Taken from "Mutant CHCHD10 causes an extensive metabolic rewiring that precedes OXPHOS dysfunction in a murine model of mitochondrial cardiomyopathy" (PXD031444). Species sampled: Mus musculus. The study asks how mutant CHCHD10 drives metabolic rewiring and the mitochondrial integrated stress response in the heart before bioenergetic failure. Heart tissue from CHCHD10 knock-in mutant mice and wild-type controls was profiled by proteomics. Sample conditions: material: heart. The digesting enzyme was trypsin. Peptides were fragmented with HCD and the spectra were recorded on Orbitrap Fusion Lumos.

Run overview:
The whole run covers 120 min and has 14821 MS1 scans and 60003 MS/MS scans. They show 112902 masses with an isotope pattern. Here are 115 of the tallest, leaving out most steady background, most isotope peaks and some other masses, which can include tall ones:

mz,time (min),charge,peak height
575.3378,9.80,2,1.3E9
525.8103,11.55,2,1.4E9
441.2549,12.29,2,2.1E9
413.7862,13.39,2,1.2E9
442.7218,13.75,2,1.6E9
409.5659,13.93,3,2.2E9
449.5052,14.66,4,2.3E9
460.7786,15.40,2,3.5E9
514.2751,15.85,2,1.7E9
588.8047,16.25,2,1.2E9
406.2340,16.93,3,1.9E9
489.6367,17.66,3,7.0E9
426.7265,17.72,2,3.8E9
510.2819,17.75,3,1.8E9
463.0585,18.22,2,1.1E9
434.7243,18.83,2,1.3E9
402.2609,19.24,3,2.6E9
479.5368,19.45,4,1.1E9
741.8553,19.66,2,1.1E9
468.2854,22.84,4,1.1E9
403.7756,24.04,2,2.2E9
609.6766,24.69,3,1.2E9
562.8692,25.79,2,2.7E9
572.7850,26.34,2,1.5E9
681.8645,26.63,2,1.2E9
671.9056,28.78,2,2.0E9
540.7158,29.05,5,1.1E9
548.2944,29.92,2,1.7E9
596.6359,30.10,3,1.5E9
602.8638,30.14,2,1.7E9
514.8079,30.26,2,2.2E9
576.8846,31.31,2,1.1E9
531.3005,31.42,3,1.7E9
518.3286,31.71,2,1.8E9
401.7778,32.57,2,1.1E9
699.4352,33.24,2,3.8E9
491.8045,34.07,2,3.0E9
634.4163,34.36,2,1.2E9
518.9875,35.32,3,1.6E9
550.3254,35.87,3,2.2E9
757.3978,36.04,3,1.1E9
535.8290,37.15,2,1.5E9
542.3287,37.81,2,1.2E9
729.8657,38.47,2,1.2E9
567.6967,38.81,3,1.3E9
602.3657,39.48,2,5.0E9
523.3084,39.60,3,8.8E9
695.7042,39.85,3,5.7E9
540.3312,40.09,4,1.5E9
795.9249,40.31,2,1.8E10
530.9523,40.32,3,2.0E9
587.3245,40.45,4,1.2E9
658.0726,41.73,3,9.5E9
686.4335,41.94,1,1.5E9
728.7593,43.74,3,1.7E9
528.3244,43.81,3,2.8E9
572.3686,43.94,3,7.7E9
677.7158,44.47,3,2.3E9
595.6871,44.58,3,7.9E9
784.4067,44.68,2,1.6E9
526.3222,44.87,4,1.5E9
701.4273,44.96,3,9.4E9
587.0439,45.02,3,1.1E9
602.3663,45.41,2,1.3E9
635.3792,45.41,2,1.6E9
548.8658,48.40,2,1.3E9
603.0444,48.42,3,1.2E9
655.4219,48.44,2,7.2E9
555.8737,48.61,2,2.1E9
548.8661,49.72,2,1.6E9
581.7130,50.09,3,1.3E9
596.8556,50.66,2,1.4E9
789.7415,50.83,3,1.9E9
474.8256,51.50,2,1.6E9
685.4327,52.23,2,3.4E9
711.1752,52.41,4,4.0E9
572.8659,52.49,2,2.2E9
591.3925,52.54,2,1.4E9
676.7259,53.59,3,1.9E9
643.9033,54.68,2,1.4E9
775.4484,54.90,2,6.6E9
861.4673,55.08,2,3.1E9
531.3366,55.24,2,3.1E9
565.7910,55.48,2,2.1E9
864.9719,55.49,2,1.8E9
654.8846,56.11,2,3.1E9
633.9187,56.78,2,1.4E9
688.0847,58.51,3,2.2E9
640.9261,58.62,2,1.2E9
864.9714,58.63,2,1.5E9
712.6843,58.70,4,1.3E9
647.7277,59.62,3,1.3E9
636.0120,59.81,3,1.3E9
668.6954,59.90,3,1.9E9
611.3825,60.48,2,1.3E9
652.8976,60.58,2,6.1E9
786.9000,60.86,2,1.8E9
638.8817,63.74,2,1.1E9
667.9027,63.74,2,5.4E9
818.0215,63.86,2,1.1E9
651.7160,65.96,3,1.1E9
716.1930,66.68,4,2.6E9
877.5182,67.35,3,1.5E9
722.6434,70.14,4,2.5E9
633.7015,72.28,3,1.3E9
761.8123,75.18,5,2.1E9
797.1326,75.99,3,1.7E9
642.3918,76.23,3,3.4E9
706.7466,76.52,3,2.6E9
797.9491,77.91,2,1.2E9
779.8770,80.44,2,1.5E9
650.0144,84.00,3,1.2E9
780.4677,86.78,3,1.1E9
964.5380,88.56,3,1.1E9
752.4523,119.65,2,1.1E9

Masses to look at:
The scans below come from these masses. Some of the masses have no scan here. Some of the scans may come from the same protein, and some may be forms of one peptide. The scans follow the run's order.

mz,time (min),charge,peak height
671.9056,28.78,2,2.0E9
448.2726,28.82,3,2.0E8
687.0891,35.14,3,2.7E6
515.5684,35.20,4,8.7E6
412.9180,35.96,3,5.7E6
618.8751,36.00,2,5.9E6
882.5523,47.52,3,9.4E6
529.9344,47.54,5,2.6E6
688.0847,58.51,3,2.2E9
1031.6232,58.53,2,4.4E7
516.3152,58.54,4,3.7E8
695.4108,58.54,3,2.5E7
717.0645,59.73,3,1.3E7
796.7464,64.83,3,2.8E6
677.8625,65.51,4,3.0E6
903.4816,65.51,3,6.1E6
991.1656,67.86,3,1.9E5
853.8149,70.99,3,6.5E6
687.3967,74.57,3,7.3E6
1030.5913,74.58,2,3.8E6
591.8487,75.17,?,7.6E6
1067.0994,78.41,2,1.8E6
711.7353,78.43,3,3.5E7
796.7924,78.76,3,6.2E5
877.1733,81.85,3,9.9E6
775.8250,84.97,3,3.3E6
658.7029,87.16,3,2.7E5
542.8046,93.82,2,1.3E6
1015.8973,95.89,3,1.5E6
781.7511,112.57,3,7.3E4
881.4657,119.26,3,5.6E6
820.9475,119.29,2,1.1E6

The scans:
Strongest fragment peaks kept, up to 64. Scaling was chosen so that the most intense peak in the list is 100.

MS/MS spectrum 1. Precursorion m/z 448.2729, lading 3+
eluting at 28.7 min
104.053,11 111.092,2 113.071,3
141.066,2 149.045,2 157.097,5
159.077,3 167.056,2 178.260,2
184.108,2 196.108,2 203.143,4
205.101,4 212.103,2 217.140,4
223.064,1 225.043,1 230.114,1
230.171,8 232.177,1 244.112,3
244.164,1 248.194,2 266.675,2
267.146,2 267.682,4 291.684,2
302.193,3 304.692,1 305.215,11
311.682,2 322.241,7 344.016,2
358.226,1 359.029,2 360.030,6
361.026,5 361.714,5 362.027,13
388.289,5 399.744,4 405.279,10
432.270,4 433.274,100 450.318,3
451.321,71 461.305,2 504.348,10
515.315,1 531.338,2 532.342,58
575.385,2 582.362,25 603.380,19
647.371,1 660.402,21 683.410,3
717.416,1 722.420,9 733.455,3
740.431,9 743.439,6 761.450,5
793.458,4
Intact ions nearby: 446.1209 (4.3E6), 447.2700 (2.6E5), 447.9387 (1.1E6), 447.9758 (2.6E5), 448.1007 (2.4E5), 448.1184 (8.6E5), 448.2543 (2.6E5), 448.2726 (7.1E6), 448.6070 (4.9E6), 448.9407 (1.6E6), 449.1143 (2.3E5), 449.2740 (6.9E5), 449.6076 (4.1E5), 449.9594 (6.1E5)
Peptide call: [TMTpro]-QVAGTMK[TMTpro]
Probability: 0.99
Protein: ATP synthase F(1) complex subunit alpha, mitochondrial (Atp5f1a, Q03265)
Identified fragments: imm. M (104.053) | int(GT-H2O) (141.066) | int(GT) (159.077) | int(AGT-H2O) (212.103) | int(AGT) (230.114) | y2²⁺ (291.684) | tag ion (305.215) | y4-H2O²⁺ (361.714) | a1 (405.279) | b1 (433.274) | y1 (451.321) | a2 (504.348) | b2-NH3 (515.315) | b2 (532.342) | a3 (575.385) | y2 (582.362) | b3 (603.380) | b4 (660.402) | y3 (683.410) | y4-H2O (722.420) | a5 (733.455) | y4 (740.431) | b5-H2O (743.439) | b5 (761.450) | y5-H2O (793.458)

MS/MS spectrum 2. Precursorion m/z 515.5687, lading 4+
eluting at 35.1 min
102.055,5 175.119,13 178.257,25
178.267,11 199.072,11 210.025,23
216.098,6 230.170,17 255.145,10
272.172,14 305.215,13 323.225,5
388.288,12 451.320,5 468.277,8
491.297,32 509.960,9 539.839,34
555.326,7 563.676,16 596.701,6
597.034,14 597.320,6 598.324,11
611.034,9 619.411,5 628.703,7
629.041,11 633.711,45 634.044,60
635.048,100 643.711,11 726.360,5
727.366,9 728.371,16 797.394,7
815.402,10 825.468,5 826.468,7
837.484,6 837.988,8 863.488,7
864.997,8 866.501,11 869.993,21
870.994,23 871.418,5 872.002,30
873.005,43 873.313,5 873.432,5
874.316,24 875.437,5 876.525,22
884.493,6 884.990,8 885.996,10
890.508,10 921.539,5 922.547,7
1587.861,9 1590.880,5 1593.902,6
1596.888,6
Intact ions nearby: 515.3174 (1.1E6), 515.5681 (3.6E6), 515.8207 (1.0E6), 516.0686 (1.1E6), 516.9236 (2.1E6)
Peptide call: [TMTpro]-EK[TMTpro]DQFK[TMTpro]VPR
Probability: 0.99
Protein: Hydroxyacylglutathione hydrolase, mitochondrial (Hagh, Q99KB8)
Identified fragments: imm. E (102.055) | y1 (175.119) | y2-NH3 (255.145) | y2 (272.172) | tag ion (305.215) | b3²⁺ (491.297) | y6²⁺ (539.839) | b4²⁺ (555.326) | b6³⁺ (563.676) | b7³⁺ (596.701)

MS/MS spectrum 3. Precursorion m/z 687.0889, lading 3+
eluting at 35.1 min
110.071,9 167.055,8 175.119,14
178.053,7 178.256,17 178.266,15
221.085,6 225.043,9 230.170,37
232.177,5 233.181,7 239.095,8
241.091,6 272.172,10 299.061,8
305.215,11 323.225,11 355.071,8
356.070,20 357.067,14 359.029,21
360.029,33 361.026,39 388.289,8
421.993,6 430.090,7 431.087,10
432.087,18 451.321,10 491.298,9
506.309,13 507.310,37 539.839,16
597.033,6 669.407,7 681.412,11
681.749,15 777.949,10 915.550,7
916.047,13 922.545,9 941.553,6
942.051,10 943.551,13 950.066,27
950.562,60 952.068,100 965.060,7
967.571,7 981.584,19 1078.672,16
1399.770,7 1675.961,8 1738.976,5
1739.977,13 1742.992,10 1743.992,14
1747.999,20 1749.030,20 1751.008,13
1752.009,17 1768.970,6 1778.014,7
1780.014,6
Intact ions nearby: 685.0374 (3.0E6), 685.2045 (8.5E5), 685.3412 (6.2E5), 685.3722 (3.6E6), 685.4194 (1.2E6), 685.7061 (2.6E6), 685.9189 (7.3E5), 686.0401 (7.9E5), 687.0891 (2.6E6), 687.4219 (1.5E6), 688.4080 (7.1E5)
The same neutral mass as scan 2, at another charge and at about the same time. The peaks in common include that scan's b3²⁺, y1, y2 and y6²⁺.
Peptide call: [TMTpro]-EK[TMTpro]DQFK[TMTpro]VPR
Probability: 0.90
Protein: Hydroxyacylglutathione hydrolase, mitochondrial (Hagh, Q99KB8)
Identified fragments: y1 (175.119) | y2 (272.172) | tag ion (305.215) | b3²⁺ (491.298) | y6²⁺ (539.839) | prec-NH3³⁺ (681.412) | prec-NH3³⁺+i (681.749) | b3 (981.584) | y6 (1078.672)

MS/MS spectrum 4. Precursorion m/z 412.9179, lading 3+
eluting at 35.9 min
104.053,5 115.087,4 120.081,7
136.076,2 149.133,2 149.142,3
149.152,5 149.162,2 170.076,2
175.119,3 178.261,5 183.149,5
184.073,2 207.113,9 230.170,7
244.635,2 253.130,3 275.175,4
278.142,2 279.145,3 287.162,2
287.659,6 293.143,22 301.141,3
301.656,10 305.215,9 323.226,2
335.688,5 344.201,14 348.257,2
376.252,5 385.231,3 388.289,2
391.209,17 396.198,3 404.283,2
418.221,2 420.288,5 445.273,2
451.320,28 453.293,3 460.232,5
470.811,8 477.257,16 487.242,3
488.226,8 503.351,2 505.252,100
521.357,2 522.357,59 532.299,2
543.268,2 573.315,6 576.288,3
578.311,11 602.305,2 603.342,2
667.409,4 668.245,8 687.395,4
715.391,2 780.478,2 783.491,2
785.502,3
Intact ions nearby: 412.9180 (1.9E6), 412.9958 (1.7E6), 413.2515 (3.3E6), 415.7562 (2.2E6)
Peptide call: SFRNPLAK[TMTpro]
Probability: 0.95
Protein: Alpha-enolase (Eno1, P17182)
Identified fragments: imm. F (120.081) | a2 (207.113) | b4²⁺ (253.130) | b5-NH3²⁺ (293.143) | b5²⁺ (301.656) | tag ion (305.215) | b3 (391.209) | int(FRN) (418.221) | y1 (451.320) | a4 (477.257) | b4-H2O (487.242) | b4-NH3 (488.226) | b4 (505.252) | y2 (522.357) | b5 (602.305) | a6 (687.395) | b6 (715.391)

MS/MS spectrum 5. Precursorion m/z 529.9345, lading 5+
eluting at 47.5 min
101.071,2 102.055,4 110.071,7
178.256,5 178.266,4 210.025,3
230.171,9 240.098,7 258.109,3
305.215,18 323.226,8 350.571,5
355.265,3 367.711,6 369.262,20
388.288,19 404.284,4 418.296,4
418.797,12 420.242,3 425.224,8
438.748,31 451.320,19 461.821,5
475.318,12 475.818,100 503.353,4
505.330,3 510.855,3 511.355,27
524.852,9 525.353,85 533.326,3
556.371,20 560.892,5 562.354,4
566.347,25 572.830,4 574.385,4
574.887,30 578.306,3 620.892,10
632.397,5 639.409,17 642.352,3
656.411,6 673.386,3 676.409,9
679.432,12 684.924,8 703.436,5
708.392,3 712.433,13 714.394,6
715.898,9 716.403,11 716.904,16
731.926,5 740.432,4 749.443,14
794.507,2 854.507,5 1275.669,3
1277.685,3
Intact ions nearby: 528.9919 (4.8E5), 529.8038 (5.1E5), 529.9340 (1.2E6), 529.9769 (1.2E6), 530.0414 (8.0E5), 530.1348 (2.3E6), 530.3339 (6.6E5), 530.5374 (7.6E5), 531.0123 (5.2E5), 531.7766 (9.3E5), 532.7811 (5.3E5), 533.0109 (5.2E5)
Peptide call: [TMTpro]-K[TMTpro]VNVVEQEK[TMTpro]IDK[TMTpro]
Probability: 0.99
Protein: Alpha-enolase (Eno1, P17182)
Identified fragments: imm. Q (101.071) | imm. E (102.055) | int(EQ-H2O) (240.098) | int(EQ) (258.109) | tag ion (305.215) | b1²⁺ (369.262) | b2²⁺ (418.797) | y1 (451.320) | b3²⁺ (475.818) | b4²⁺ (525.353) | y4²⁺ (556.371) | int(EK[TMTpro]) (562.354) | y2 (566.347) | b5²⁺ (574.887) | y5²⁺ (620.892) | b6²⁺ (639.409) | b9³⁺ (656.411) | y6-NH3²⁺ (676.409) | y3 (679.432) | y6²⁺ (684.924) | b7²⁺ (703.436) | y7-H2O²⁺ (740.432) | y7²⁺ (749.443)

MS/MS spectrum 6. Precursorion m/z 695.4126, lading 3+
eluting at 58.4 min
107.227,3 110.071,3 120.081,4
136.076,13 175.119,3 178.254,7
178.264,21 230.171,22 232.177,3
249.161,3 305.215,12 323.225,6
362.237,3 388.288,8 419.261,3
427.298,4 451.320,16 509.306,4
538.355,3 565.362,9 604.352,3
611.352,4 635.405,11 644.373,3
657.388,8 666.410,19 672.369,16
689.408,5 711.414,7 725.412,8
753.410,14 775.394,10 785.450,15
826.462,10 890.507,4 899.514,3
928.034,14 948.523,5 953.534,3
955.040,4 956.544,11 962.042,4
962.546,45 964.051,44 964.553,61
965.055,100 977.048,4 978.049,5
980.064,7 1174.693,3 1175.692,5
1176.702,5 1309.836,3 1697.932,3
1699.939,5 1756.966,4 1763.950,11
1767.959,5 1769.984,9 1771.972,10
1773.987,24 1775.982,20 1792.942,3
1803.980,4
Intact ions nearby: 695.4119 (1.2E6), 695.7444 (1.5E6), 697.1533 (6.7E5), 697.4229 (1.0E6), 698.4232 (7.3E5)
Peptide call: [TMTpro]-GYLDK[TMTpro]LEPSK[TMTpro] with a sodium ion in place of a proton (+21.982 Da); the site is not settled
Probability: 0.40
Protein: ATP synthase F(1) complex subunit alpha, mitochondrial (Atp5f1a, Q03265), if the peptide is right
Identified fragments: imm. Y (136.076) | tag ion (305.215) | b1 (362.237) | y1 (451.320) | y2 (538.355) | b5²⁺ (604.352) | y3 (635.405) | prec-H2O³⁺ (689.408) | b7²⁺ (725.412) | b4 (775.394) | y6 (1309.836)

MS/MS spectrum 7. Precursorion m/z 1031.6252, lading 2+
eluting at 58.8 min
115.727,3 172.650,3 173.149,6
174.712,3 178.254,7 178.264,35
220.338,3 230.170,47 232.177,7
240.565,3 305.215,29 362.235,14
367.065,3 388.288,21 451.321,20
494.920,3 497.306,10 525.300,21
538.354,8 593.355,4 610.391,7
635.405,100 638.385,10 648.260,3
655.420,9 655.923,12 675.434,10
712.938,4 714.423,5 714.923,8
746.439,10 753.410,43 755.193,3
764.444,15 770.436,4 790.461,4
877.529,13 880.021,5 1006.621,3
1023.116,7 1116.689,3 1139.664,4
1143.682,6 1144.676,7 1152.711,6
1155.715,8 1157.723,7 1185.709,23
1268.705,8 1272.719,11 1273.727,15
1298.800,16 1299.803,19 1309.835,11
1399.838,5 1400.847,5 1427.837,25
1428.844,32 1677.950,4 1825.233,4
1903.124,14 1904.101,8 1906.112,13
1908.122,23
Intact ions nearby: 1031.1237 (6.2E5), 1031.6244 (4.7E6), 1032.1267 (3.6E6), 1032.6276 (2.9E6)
Peptide call: [TMTpro]-GYLDK[TMTpro]LEPSK[TMTpro]
Probability: 0.99
Protein: ATP synthase F(1) complex subunit alpha, mitochondrial (Atp5f1a, Q03265)
Identified fragments: tag ion (305.215) | b1 (362.235) | y1 (451.321) | a2 (497.306) | b2 (525.300) | y2 (538.354) | b5²⁺ (593.355) | a3 (610.391) | y3 (635.405) | b3 (638.385) | y6²⁺ (655.420) | y6²⁺+i (655.923) | int(K[TMTpro]LE) (675.434) | y7²⁺ (712.938) | b7²⁺ (714.423) | b7²⁺+i (714.923) | y4-H2O (746.439) | b4 (753.410) | y4 (764.444) | int(DK[TMTpro]LE) (790.461) | y5 (877.529) | prec-NH3²⁺ (1023.116) | a5 (1157.723) | b5 (1185.709) | b6 (1298.800) | b6+i (1299.803) | y6 (1309.835) | a7 (1399.838) | a7+i (1400.847) | b7 (1427.837) | b7+i (1428.844)

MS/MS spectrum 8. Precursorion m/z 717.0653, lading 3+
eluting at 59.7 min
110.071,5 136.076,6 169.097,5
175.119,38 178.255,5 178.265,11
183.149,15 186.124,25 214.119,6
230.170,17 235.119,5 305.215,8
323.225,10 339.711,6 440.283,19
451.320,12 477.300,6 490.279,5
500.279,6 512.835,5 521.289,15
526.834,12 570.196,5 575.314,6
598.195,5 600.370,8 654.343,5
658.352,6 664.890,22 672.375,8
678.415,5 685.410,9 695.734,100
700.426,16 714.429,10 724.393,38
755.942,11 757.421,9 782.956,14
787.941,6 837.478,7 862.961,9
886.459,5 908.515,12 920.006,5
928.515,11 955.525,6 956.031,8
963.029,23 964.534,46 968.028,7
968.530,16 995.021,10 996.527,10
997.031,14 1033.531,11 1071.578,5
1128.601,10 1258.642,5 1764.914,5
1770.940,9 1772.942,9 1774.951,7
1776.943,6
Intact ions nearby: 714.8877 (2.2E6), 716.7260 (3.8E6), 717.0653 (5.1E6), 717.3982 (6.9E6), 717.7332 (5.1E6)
Peptide call: [TMTpro]-TDK[TMTpro]VFEVM[Oxidation]LATDR
Probability: 0.99
Protein: Protein-L-isoaspartate(D-aspartate) O-methyltransferase (Pcmt1, P23506)
Identified fragments: y1 (175.119) | tag ion (305.215) | b3²⁺ (477.300) | b2 (521.289) | b4²⁺ (526.834) | y5 (575.314) | b5²⁺ (600.370) | y6-CH4SO (658.352) | b6²⁺ (664.890) | prec-CH4SO³⁺ (695.734) | b7²⁺ (714.429) | y7-CH4SO (757.421) | b8²⁺ (787.941) | y8-CH4SO (886.459) | y9-CH4SO (1033.531)

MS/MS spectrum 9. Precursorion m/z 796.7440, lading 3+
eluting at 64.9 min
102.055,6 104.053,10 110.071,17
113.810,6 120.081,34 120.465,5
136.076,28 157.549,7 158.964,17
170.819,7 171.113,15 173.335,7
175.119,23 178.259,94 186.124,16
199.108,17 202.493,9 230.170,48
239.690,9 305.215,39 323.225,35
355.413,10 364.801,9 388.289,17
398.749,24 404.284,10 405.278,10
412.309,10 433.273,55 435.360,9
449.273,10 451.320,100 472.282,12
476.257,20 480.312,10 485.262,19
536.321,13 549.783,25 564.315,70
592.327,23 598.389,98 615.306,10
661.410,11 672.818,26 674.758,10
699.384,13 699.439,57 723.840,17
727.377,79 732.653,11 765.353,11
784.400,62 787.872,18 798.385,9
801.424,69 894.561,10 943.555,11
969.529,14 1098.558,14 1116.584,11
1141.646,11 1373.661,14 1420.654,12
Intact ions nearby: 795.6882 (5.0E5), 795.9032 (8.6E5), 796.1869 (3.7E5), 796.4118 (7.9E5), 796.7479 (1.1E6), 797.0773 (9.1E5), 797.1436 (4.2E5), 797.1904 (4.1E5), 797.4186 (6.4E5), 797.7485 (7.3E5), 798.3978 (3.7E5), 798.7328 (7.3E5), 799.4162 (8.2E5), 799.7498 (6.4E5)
Peptide call: QMYGK[TMTpro]GEMDTFPTFK[TMTpro]
Probability: 0.99
Protein: ATP synthase peripheral stalk subunit F6, mitochondrial (Atp5pf, P97450)
Identified fragments: imm. E (102.055) | imm. M (104.053) | imm. F (120.081) | imm. Y (136.076) | tag ion (305.215) | y4²⁺ (398.749) | y1 (451.320) | y5²⁺ (472.282) | b6-H2O²⁺ (476.257) | b6²⁺ (485.262) | b7²⁺ (549.783) | y2 (598.389) | b8²⁺ (615.306) | b9²⁺ (672.818) | y3 (699.439) | b11-H2O²⁺ (787.872) | y5 (943.555) | b7 (1098.558)

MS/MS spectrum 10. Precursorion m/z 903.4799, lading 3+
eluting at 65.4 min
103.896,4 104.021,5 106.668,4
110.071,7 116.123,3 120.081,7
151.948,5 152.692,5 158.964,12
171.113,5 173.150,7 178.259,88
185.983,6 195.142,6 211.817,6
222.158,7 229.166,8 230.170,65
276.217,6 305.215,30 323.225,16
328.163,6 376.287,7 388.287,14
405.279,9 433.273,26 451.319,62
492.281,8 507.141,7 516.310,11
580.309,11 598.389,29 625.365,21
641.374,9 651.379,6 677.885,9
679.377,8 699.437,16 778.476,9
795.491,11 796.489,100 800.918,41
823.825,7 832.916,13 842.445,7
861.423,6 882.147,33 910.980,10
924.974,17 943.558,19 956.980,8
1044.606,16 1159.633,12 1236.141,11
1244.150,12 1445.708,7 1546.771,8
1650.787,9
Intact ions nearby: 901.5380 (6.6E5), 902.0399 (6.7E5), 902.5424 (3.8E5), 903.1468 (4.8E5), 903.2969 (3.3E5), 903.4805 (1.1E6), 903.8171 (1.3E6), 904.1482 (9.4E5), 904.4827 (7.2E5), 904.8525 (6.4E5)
Against scan 9, this peptide measures about 320.21 Da heavier. The peaks in common include scan 9's y1, y2, y3 and y5. Shifted by that mass, divided by the ion's charge: scan 9's b9²⁺ to 832.916.
Peptide call: [TMTpro]-QM[Oxidation]YGK[TMTpro]GEMDTFPTFK[TMTpro]
Probability: 0.95
Protein: ATP synthase peripheral stalk subunit F6, mitochondrial (Atp5pf, P97450)
Identified fragments: imm. F (120.081) | tag ion (305.215) | a1 (405.279) | b1 (433.273) | y1 (451.319) | b2-CH4SO (516.310) | b2 (580.309) | y2 (598.389) | b3-CH4SO (679.377) | y3 (699.437) | y4-H2O (778.476) | y4 (796.489) | b9²⁺ (832.916) | prec-CH4SO³⁺ (882.147) | y5 (943.558) | b11²⁺ (956.980) | y6 (1044.606) | y7 (1159.633)

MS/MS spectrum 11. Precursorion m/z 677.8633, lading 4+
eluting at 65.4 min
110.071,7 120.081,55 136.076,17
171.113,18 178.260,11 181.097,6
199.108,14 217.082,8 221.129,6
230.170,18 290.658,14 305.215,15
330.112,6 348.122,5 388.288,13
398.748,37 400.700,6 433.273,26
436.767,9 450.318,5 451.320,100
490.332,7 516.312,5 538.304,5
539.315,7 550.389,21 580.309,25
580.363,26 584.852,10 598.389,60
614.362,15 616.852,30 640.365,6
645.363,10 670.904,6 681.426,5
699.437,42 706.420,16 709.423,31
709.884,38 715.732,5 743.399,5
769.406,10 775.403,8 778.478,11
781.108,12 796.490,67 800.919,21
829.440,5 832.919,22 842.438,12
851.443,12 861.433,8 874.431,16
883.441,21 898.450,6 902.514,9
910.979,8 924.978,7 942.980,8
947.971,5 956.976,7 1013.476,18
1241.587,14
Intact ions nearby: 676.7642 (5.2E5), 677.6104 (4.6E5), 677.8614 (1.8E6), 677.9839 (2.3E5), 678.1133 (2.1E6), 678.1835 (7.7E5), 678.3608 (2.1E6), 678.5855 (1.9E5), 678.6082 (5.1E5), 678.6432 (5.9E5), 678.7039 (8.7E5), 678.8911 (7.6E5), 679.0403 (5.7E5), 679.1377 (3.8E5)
Same neutral mass as scan 10, in a different charge state and at about the same time. Shared peaks include scan 10's b1, b2, b9²⁺, b11²⁺, y1, y2, y3 and y4.
Peptide call: [TMTpro]-QM[Oxidation]YGK[TMTpro]GEMDTFPTFK[TMTpro]
Probability: 0.99
Protein: ATP synthase peripheral stalk subunit F6, mitochondrial (Atp5pf, P97450)
Identified fragments: imm. F (120.081) | imm. Y (136.076) | int(PT-CO) (171.113) | int(PT-H2O) (181.097) | int(PT) (199.108) | int(DT) (217.082) | tag ion (305.215) | int(MDT-H2O) (330.112) | int(MDT) (348.122) | y4²⁺ (398.748) | b1 (433.273) | y1 (451.320) | int(GK[TMTpro]) (490.332) | b2-CH4SO (516.312) | b2 (580.309) | y2 (598.389) | b5²⁺ (616.852) | b6²⁺ (645.363) | y3-H2O (681.426) | y3 (699.437) | b7²⁺ (709.884) | b8²⁺ (775.403) | y4-H2O (778.478) | y4 (796.490) | b9²⁺ (832.919) | b10-H2O²⁺ (874.431) | b10²⁺ (883.441) | b11-H2O²⁺ (947.971) | b11²⁺ (956.976)

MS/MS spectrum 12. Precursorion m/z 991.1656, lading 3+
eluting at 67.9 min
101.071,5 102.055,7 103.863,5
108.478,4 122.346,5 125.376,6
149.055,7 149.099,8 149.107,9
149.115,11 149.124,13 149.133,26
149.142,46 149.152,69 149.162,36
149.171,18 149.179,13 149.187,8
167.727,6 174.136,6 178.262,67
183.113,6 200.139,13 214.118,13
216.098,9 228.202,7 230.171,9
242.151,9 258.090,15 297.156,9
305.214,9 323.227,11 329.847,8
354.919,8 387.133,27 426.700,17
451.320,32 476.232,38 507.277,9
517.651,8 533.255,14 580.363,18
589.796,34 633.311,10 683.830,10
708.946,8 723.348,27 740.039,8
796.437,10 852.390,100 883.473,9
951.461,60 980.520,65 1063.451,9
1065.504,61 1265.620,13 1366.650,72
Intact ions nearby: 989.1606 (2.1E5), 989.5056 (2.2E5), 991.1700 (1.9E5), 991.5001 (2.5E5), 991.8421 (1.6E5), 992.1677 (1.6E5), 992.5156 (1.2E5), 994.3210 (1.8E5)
Peptide call: [TMTpro]-DSSEEVNLSQIVPC[Carbamidomethyl]EPSSEEK[TMTpro]
Probability: 0.99
Protein: Spartin (Spart, Q8R1X6)
Identified fragments: imm. Q (101.071) | imm. E (102.055) | int(VN) (214.118) | int(SQ) (216.098) | int(QI) (242.151) | int(PC[Carbamidomethyl]) (258.090) | tag ion (305.214) | int(PC[Carbamidomethyl]E) (387.133) | y1 (451.320) | b2 (507.277) | y2 (580.363) | y9²⁺ (683.830) | b4 (723.348) | y4 (796.437) | b5 (852.390) | y5 (883.473) | b6 (951.461) | y6 (980.520) | b7 (1065.504) | b9 (1265.620) | y9 (1366.650)

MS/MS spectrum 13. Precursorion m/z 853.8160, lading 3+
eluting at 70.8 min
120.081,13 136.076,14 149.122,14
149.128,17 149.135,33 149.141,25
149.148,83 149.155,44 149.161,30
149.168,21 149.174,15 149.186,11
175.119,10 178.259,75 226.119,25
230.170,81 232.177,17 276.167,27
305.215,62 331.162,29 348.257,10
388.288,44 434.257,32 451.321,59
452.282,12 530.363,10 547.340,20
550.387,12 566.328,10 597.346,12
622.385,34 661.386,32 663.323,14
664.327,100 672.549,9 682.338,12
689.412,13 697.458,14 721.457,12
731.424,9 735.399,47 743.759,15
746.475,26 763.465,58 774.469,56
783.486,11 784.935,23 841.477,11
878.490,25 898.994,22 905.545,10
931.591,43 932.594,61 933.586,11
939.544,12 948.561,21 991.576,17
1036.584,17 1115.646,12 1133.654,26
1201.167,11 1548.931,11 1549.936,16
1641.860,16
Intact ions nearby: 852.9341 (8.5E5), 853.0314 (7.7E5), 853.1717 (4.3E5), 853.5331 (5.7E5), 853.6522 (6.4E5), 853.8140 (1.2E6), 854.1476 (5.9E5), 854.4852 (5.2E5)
Peptide call: [TMTpro]-FD[Dehydrated]DPK[TMTpro]FEVIDK[TMTpro]PQS
Probability: 0.45
Alternative assignments: [TMTpro]-FDD[Dehydrated]PK[TMTpro]FEVIDK[TMTpro]PQS (0.45)
Protein: ATP synthase peripheral stalk subunit F6, mitochondrial (Atp5pf, P97450)
Identified fragments for the leading candidate: imm. F (120.081) | tag ion (305.215) | y3 (331.162) | b1 (452.282) | b5²⁺ (597.346) | b3 (664.327) | b7²⁺ (735.399) | y4 (763.465) | b8²⁺ (784.935) | b9²⁺ (841.477) | y5 (878.490) | b10²⁺ (898.994) | int(PK[TMTpro]FEV) (905.545) | y11²⁺ (948.561) | y6 (991.576)

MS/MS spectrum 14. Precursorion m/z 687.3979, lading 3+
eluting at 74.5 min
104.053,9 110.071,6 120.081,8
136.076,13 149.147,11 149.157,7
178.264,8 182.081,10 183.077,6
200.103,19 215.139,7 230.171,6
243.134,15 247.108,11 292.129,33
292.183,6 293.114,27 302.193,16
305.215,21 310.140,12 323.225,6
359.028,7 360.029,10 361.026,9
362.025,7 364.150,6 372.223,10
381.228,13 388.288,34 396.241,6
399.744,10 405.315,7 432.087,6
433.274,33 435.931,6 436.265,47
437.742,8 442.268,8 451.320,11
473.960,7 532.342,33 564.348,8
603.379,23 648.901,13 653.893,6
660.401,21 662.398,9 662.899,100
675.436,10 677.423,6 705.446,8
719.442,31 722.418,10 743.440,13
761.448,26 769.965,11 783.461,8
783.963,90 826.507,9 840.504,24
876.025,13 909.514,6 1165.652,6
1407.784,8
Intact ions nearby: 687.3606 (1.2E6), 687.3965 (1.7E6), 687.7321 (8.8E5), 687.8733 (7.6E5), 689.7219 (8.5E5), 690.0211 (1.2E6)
Compared with scan 1, this peptide measures about 717.38 Da heavier. Recurring here: that scan's b1, b2, b3, b4 and b5.
Peptide call: [TMTpro]-QVAGTMK[TMTpro]LELAQY
Probability: 0.99
Protein: ATP synthase F(1) complex subunit alpha, mitochondrial (Atp5f1a, Q03265)
Identified fragments: imm. M (104.053) | imm. Y (136.076) | y1 (182.081) | int(AQ) (200.103) | int(LE-CO) (215.139) | int(LE) (243.134) | y2-H2O (292.129) | y2-NH3 (293.114) | tag ion (305.215) | y2 (310.140) | y3-NH3 (364.150) | b1 (433.274) | b2 (532.342) | int(MK[TMTpro]) (564.348) | b3 (603.379) | b7-H2O²⁺ (653.893) | b4 (660.401) | b7²⁺ (662.899) | int(K[TMTpro]LE) (675.436) | b8²⁺ (719.442) | int(GTMK[TMTpro]) (722.418) | b5-H2O (743.440) | b5 (761.448) | b9²⁺ (783.963) | b10²⁺ (840.504) | b11²⁺ (876.025)

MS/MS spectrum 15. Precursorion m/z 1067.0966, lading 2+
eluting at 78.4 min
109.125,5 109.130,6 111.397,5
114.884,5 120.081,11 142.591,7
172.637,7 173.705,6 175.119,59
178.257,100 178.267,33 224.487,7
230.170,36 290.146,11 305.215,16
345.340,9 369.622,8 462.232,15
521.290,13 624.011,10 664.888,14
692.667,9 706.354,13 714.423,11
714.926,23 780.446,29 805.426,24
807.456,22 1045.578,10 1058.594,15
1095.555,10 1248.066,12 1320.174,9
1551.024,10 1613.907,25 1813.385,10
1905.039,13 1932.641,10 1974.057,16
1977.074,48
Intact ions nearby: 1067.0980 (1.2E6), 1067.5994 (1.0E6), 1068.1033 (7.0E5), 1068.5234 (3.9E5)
Compared with scan 8, this peptide measures about 16.00 Da lighter. The peaks in common include scan 8's b2, b6²⁺, b7²⁺ and y1.
Peptide call: [TMTpro]-TDK[TMTpro]VFEVMLATDR
Probability: 0.99
Protein: Protein-L-isoaspartate(D-aspartate) O-methyltransferase (Pcmt1, P23506)
Identified fragments: imm. F (120.081) | y1 (175.119) | y2 (290.146) | tag ion (305.215) | y4 (462.232) | b2 (521.290) | b6²⁺ (664.888) | y6 (706.354) | b7²⁺ (714.423) | y7 (805.426) | prec-NH3²⁺ (1058.594)

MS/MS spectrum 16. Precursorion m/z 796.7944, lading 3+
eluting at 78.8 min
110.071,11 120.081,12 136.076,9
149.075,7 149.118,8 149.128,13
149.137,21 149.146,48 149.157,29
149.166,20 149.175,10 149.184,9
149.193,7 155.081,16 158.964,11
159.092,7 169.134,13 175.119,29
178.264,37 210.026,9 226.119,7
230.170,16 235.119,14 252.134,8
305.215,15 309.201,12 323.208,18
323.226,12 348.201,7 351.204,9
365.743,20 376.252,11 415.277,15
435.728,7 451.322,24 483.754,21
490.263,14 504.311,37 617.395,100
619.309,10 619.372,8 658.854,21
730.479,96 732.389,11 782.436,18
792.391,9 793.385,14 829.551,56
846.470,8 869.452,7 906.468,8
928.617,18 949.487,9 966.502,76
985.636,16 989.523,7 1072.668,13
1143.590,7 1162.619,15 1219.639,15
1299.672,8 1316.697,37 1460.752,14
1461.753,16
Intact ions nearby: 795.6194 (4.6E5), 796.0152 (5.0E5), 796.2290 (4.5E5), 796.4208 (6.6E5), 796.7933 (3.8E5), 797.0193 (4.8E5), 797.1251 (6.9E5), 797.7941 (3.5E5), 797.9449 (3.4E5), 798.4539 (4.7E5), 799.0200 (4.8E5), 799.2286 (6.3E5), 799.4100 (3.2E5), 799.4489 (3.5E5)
Peptide call: [TMTpro]-AQLLVVGSPGPVPHLELSDR
Probability: 0.99
Protein: Neural cell adhesion molecule L1 (L1cam, Q6PGJ3)
Identified fragments: imm. H (110.071) | int(PG) (155.081) | y1 (175.119) | int(PH) (235.119) | int(PGP) (252.134) | tag ion (305.215) | int(PHL) (348.201) | int(PGPV) (351.204) | b1 (376.252) | y8²⁺ (483.754) | y4 (490.263) | b2 (504.311) | b3 (617.395) | y5 (619.309) | y12²⁺ (658.854) | b4 (730.479) | y6 (732.389) | b5 (829.551) | y7 (869.452) | b6 (928.617) | y8 (966.502) | b7 (985.636) | b8 (1072.668) | y10 (1162.619) | y11 (1219.639) | y12-NH3 (1299.672) | y12 (1316.697) | y14 (1460.752) | y14+i (1461.753)

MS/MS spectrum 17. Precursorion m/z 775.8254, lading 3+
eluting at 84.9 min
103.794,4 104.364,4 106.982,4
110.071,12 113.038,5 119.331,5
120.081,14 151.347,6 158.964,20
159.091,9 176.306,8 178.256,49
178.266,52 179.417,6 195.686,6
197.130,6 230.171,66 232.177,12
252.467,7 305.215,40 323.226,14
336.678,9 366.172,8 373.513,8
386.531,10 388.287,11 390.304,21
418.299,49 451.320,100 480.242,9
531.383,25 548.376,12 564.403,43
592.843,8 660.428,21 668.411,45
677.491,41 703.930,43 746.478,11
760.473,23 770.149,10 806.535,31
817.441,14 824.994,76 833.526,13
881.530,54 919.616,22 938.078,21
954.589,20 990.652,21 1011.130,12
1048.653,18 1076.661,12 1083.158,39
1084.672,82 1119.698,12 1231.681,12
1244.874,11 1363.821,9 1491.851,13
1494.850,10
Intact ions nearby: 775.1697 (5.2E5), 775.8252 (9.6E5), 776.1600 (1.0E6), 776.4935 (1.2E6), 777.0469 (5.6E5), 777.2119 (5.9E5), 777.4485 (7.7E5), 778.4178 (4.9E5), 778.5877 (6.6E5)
Peptide call: [TMTpro]-ILENK[TMTpro]EALELLK[TMTpro]
Probability: 0.99
Protein: Alpha-enolase (Eno1, P17182)
Identified fragments: tag ion (305.215) | a1 (390.304) | b1 (418.299) | y1 (451.320) | b2 (531.383) | y2 (564.403) | b3 (660.428) | b6²⁺ (668.411) | y3 (677.491) | b7²⁺ (703.930) | int(K[TMTpro]EAL) (746.478) | b8²⁺ (760.473) | prec-NH3³⁺ (770.149) | y4 (806.535) | b9²⁺ (824.994) | y9²⁺ (833.526) | b10²⁺ (881.530) | y5 (919.616) | b11²⁺ (938.078) | y11²⁺ (954.589) | y6 (990.652) | y7 (1119.698)

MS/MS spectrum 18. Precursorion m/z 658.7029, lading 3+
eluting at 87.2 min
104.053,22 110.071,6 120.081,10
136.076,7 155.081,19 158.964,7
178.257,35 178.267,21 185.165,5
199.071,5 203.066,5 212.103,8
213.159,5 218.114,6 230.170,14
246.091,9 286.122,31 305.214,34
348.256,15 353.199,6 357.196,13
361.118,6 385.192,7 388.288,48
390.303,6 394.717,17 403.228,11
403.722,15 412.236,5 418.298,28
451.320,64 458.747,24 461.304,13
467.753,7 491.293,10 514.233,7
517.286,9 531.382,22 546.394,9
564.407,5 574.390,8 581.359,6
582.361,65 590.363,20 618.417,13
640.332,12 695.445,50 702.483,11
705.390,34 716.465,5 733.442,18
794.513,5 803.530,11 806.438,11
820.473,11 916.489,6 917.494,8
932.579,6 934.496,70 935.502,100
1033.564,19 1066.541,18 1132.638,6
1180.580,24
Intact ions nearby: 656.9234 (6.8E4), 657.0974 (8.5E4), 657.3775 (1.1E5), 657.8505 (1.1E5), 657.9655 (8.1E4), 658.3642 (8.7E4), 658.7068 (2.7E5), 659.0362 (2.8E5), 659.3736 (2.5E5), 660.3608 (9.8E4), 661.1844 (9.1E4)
Peptide call: [TMTpro]-LLSDSDMNVLMK[TMTpro]
Probability: 0.99
Protein: Armadillo repeat-containing protein 8 (Armc8, Q9DBR3)
Identified fragments: imm. M (104.053) | tag ion (305.214) | int(DMN) (361.118) | a1 (390.303) | b1 (418.298) | y1 (451.320) | b2 (531.382) | y2 (582.361) | b3 (618.417) | y3 (695.445) | b4 (733.442) | y4 (794.513) | b5 (820.473) | b6-H2O (917.494) | b6 (935.502) | b7 (1066.541) | b8 (1180.580)

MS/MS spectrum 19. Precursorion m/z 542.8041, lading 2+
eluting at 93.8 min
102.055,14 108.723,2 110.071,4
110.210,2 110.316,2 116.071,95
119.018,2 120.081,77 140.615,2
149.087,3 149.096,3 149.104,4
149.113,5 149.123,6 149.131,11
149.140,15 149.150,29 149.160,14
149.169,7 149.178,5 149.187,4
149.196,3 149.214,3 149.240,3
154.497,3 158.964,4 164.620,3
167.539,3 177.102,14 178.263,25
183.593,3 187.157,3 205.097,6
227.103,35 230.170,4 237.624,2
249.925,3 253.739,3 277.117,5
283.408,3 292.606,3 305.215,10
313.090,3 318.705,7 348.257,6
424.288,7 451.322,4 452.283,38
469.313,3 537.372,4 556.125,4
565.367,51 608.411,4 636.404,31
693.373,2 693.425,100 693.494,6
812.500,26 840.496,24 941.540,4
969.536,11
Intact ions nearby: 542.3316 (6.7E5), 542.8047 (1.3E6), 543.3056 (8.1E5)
Peptide call: [TMTpro]-FLAGFEP
Probability: 0.98
Protein: ATP synthase F(1) complex subunit alpha, mitochondrial (Atp5f1a, Q03265)
Identified fragments: imm. E (102.055) | y1 (116.071) | imm. F (120.081) | int(GF-CO) (177.102) | int(GF) (205.097) | y2-H2O (227.103) | int(FE) (277.117) | tag ion (305.215) | a1 (424.288) | b1 (452.283) | a2 (537.372) | b2 (565.367) | a3 (608.411) | b3 (636.404) | b4 (693.425) | a5 (812.500) | b5 (840.496) | a6 (941.540) | b6 (969.536)

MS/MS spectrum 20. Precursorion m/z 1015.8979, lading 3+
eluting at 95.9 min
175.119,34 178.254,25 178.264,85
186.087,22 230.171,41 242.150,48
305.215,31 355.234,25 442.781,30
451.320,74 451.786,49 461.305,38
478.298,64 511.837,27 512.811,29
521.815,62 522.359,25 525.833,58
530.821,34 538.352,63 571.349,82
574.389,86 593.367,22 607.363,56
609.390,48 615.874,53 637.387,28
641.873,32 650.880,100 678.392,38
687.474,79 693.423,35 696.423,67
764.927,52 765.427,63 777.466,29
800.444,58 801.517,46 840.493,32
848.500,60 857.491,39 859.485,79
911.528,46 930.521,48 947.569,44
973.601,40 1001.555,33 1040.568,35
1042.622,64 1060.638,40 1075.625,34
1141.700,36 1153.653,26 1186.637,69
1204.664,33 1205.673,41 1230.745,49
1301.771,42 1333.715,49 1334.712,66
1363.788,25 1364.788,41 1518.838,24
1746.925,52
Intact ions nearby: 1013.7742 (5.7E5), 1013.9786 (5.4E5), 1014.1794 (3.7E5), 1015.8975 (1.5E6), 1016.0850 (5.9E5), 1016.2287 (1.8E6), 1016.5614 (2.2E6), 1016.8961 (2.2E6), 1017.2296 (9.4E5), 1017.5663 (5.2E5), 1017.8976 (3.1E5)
Peptide call: [TMTpro]-K[TMTpro]QGQYSPMAIEEQVAVIYAGVR
Probability: 0.99
Protein: ATP synthase F(1) complex subunit alpha, mitochondrial (Atp5f1a, Q03265)
Identified fragments: y1 (175.119) | tag ion (305.215) | b4²⁺ (525.833) | b5²⁺ (607.363) | b6-H2O²⁺ (641.873) | b6²⁺ (650.880) | y6 (678.392) | b8²⁺ (764.927) | b8²⁺+i (765.427) | y7 (777.466) | b9²⁺ (800.444) | y8 (848.500) | y9 (947.569) | y10 (1075.625) | y11 (1204.664) | y11+i (1205.673) | y12 (1333.715) | y12+i (1334.712)

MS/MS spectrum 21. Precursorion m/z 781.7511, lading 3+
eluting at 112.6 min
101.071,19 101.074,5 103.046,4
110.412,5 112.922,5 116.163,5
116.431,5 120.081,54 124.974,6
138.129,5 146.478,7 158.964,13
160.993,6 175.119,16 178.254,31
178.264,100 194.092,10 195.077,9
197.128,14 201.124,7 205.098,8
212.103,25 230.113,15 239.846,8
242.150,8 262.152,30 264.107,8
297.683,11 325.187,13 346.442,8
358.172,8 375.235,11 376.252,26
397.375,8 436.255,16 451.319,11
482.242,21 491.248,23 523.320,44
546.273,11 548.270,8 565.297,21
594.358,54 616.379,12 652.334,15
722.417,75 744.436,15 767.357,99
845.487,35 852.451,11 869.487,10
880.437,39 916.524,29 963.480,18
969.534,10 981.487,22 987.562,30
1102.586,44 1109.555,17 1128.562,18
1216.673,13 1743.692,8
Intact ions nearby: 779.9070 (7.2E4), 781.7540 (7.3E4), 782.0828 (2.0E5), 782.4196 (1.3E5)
Peptide call: [TMTpro]-AFAQFGSDLDAATQQLLSR
Probability: 0.99
Protein: ATP synthase F(1) complex subunit alpha, mitochondrial (Atp5f1a, Q03265)
Identified fragments: imm. Q (101.071) | imm. F (120.081) | y1 (175.119) | int(LS) (201.124) | int(FG) (205.098) | int(TQ-H2O) (212.103) | int(TQ) (230.113) | int(QL) (242.150) | y2 (262.152) | int(TQQ) (358.172) | y3 (375.235) | b1 (376.252) | b2 (523.320) | b3 (594.358) | y5 (616.379) | b4 (722.417) | y6 (744.436) | y7 (845.487) | b5-NH3 (852.451) | b5 (869.487) | y8 (916.524) | y9 (987.562) | y10 (1102.586) | b8 (1128.562)

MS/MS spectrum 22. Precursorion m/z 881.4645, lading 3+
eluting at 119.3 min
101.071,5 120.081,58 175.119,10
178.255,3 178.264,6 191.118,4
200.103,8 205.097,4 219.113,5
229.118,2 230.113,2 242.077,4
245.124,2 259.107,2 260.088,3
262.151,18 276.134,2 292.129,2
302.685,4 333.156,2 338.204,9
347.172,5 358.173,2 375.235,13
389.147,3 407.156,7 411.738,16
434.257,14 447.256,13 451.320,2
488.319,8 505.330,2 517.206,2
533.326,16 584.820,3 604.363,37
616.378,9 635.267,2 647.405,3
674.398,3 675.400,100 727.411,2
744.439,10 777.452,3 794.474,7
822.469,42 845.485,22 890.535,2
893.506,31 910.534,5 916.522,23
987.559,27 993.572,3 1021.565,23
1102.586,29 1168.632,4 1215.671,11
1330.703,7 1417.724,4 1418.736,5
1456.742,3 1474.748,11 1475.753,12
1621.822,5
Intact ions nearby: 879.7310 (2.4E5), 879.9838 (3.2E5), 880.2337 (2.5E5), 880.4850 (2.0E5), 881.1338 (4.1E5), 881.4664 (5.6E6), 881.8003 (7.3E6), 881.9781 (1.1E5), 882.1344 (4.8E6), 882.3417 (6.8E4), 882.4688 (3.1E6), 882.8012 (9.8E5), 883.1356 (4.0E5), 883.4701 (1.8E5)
Compared with scan 21, the neutral mass is about 299.14 Da heavier. The peaks in common include scan 21's y2, y3, y5, y6, y7, y8, y9 and y10. Moved by the same mass: scan 21's b1 to 675.400 (b4 here), b2 to 822.469 (b5 here), b3 to 893.506 (b6 here), b4 to 1021.565 (b7 here), b5 to 1168.632 (b8 here).
Peptide call: [TMTpro]-EVAAFAQFGSDLDAATQQLLSR
Probability: 0.99
Protein: ATP synthase F(1) complex subunit alpha, mitochondrial (Atp5f1a, Q03265)
Identified fragments: imm. Q (101.071) | imm. F (120.081) | y1 (175.119) | int(AF-CO) (191.118) | int(AQ) (200.103) | int(FG) (205.097) | int(AF) (219.113) | int(DL) (229.118) | int(TQ) (230.113) | int(GSD-H2O) (242.077) | y2-NH3 (245.124) | int(GSD) (260.088) | y2 (262.151) | int(QF) (276.134) | int(FGS) (292.129) | int(QFG) (333.156) | int(FAQ) (347.172) | int(TQQ) (358.173) | y3 (375.235) | int(FGSD) (407.156) | b1 (434.257) | y4 (488.319) | a2 (505.330) | b2 (533.326) | b3 (604.363) | y5 (616.378) | a4 (647.405) | b4 (675.400) | y6-NH3 (727.411) | y6 (744.439) | a5 (794.474) | b5 (822.469) | y7 (845.485) | b6 (893.506) | y8 (916.522) | y9 (987.559) | a7 (993.572) | b7 (1021.565) | y10 (1102.586) | b8 (1168.632) | y11 (1215.671) | y12 (1330.703) | y13 (1417.724) | y13+i (1418.736) | y14-H2O (1456.742) | y14 (1474.748) | y14+i (1475.753) | y15 (1621.822)

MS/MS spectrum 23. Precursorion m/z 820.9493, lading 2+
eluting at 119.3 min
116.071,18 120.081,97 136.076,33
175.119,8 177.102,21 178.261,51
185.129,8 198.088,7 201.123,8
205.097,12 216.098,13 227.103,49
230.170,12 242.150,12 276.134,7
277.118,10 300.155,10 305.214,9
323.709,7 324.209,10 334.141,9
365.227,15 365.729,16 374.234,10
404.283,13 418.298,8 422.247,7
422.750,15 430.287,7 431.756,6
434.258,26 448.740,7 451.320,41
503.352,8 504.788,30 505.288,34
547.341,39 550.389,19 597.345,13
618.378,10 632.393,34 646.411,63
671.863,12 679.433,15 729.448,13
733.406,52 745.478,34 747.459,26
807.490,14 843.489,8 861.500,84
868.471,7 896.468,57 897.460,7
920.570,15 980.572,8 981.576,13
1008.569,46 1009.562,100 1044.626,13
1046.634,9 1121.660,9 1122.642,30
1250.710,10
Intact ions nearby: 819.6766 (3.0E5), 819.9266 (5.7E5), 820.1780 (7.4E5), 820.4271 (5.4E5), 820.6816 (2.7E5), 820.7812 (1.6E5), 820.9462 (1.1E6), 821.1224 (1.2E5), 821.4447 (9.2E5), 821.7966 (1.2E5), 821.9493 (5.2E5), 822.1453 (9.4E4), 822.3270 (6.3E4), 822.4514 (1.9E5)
Relative to scan 19, this peptide measures about 556.29 Da heavier. The peaks in common include scan 19's y1. Moved by the same mass: that scan's b1 to 1008.569 (b6 here), b2 to 1121.660 (b7 here).
Peptide call: [TMTpro]-EIVTNFLAGFEP
Probability: 0.99
Protein: ATP synthase F(1) complex subunit alpha, mitochondrial (Atp5f1a, Q03265)
Identified fragments: y1 (116.071) | imm. F (120.081) | y2-H2O (227.103) | int(LAG) (242.150) | int(AGF) (276.134) | tag ion (305.214) | int(GFE) (334.141) | b1 (434.258) | b2 (547.341) | b3 (646.411) | b4-H2O (729.448) | b4 (747.459) | b5-H2O (843.489) | b5 (861.500) | a6 (980.572) | b6 (1008.569) | b7 (1121.660)

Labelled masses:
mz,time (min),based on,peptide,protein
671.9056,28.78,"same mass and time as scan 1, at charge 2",[TMTpro]-QVAGTMK[TMTpro],Atp5f1a
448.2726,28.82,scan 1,[TMTpro]-QVAGTMK[TMTpro],Atp5f1a
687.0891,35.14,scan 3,[TMTpro]-EK[TMTpro]DQFK[TMTpro]VPR,Hagh
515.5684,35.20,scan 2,[TMTpro]-EK[TMTpro]DQFK[TMTpro]VPR,Hagh
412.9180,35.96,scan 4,SFRNPLAK[TMTpro],Eno1
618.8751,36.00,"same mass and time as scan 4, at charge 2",SFRNPLAK[TMTpro],Eno1
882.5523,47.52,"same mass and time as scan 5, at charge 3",[TMTpro]-K[TMTpro]VNVVEQEK[TMTpro]IDK[TMTpro],Eno1
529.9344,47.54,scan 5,[TMTpro]-K[TMTpro]VNVVEQEK[TMTpro]IDK[TMTpro],Eno1
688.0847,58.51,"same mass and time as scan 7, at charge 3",[TMTpro]-GYLDK[TMTpro]LEPSK[TMTpro],Atp5f1a
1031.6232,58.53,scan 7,[TMTpro]-GYLDK[TMTpro]LEPSK[TMTpro],Atp5f1a
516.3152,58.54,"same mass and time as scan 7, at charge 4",[TMTpro]-GYLDK[TMTpro]LEPSK[TMTpro],Atp5f1a
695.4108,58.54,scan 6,"[TMTpro]-GYLDK[TMTpro]LEPSK[TMTpro], carrying a sodium ion in place of a proton (+21.982 Da) at an undetermined site (only a guess)","Atp5f1a, if the peptide is right"
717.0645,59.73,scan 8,[TMTpro]-TDK[TMTpro]VFEVM[Oxidation]LATDR,Pcmt1
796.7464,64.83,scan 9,QMYGK[TMTpro]GEMDTFPTFK[TMTpro],Atp5pf
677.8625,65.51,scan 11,[TMTpro]-QM[Oxidation]YGK[TMTpro]GEMDTFPTFK[TMTpro],Atp5pf
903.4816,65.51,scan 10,[TMTpro]-QM[Oxidation]YGK[TMTpro]GEMDTFPTFK[TMTpro],Atp5pf
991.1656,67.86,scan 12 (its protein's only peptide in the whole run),[TMTpro]-DSSEEVNLSQIVPC[Carbamidomethyl]EPSSEEK[TMTpro],Spart (rests on one peptide)
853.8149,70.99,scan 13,[TMTpro]-FD[Dehydrated]DPK[TMTpro]FEVIDK[TMTpro]PQS (site uncertain),Atp5pf
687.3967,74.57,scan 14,[TMTpro]-QVAGTMK[TMTpro]LELAQY,Atp5f1a
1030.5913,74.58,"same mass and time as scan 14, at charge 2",[TMTpro]-QVAGTMK[TMTpro]LELAQY,Atp5f1a
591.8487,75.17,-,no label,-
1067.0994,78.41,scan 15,[TMTpro]-TDK[TMTpro]VFEVMLATDR,Pcmt1
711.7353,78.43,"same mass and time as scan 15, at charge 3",[TMTpro]-TDK[TMTpro]VFEVMLATDR,Pcmt1
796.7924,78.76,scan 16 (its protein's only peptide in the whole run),[TMTpro]-AQLLVVGSPGPVPHLELSDR,L1cam (rests on one peptide)
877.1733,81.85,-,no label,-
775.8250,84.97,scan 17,[TMTpro]-ILENK[TMTpro]EALELLK[TMTpro],Eno1
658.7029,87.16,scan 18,[TMTpro]-LLSDSDMNVLMK[TMTpro],Armc8
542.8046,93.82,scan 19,[TMTpro]-FLAGFEP,Atp5f1a
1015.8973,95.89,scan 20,[TMTpro]-K[TMTpro]QGQYSPMAIEEQVAVIYAGVR,Atp5f1a
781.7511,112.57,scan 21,[TMTpro]-AFAQFGSDLDAATQQLLSR,Atp5f1a
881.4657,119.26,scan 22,[TMTpro]-EVAAFAQFGSDLDAATQQLLSR,Atp5f1a
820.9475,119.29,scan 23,[TMTpro]-EIVTNFLAGFEP,Atp5f1a

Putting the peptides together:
- Scans 1, 7, 14, 19, 20, 21, 22 and 23: 8 peptides of ATP synthase F(1) complex subunit alpha, mitochondrial (Atp5f1a, Q03265). These scans cover residues 428-440, 442-463, 472-503 and 542-553 of its 553 residues. Scan 6 may belong here too.
- Scans 4, 5 and 17: 3 peptides of Alpha-enolase (Eno1, P17182). These scans cover residues 81-92, 217-228 and 427-434 of its 434 residues.
- Scans 9, 10, 11 and 13: 2 peptides of ATP synthase peripheral stalk subunit F6, mitochondrial (Atp5pf, P97450). These scans cover residues 80-108 of its 108 residues.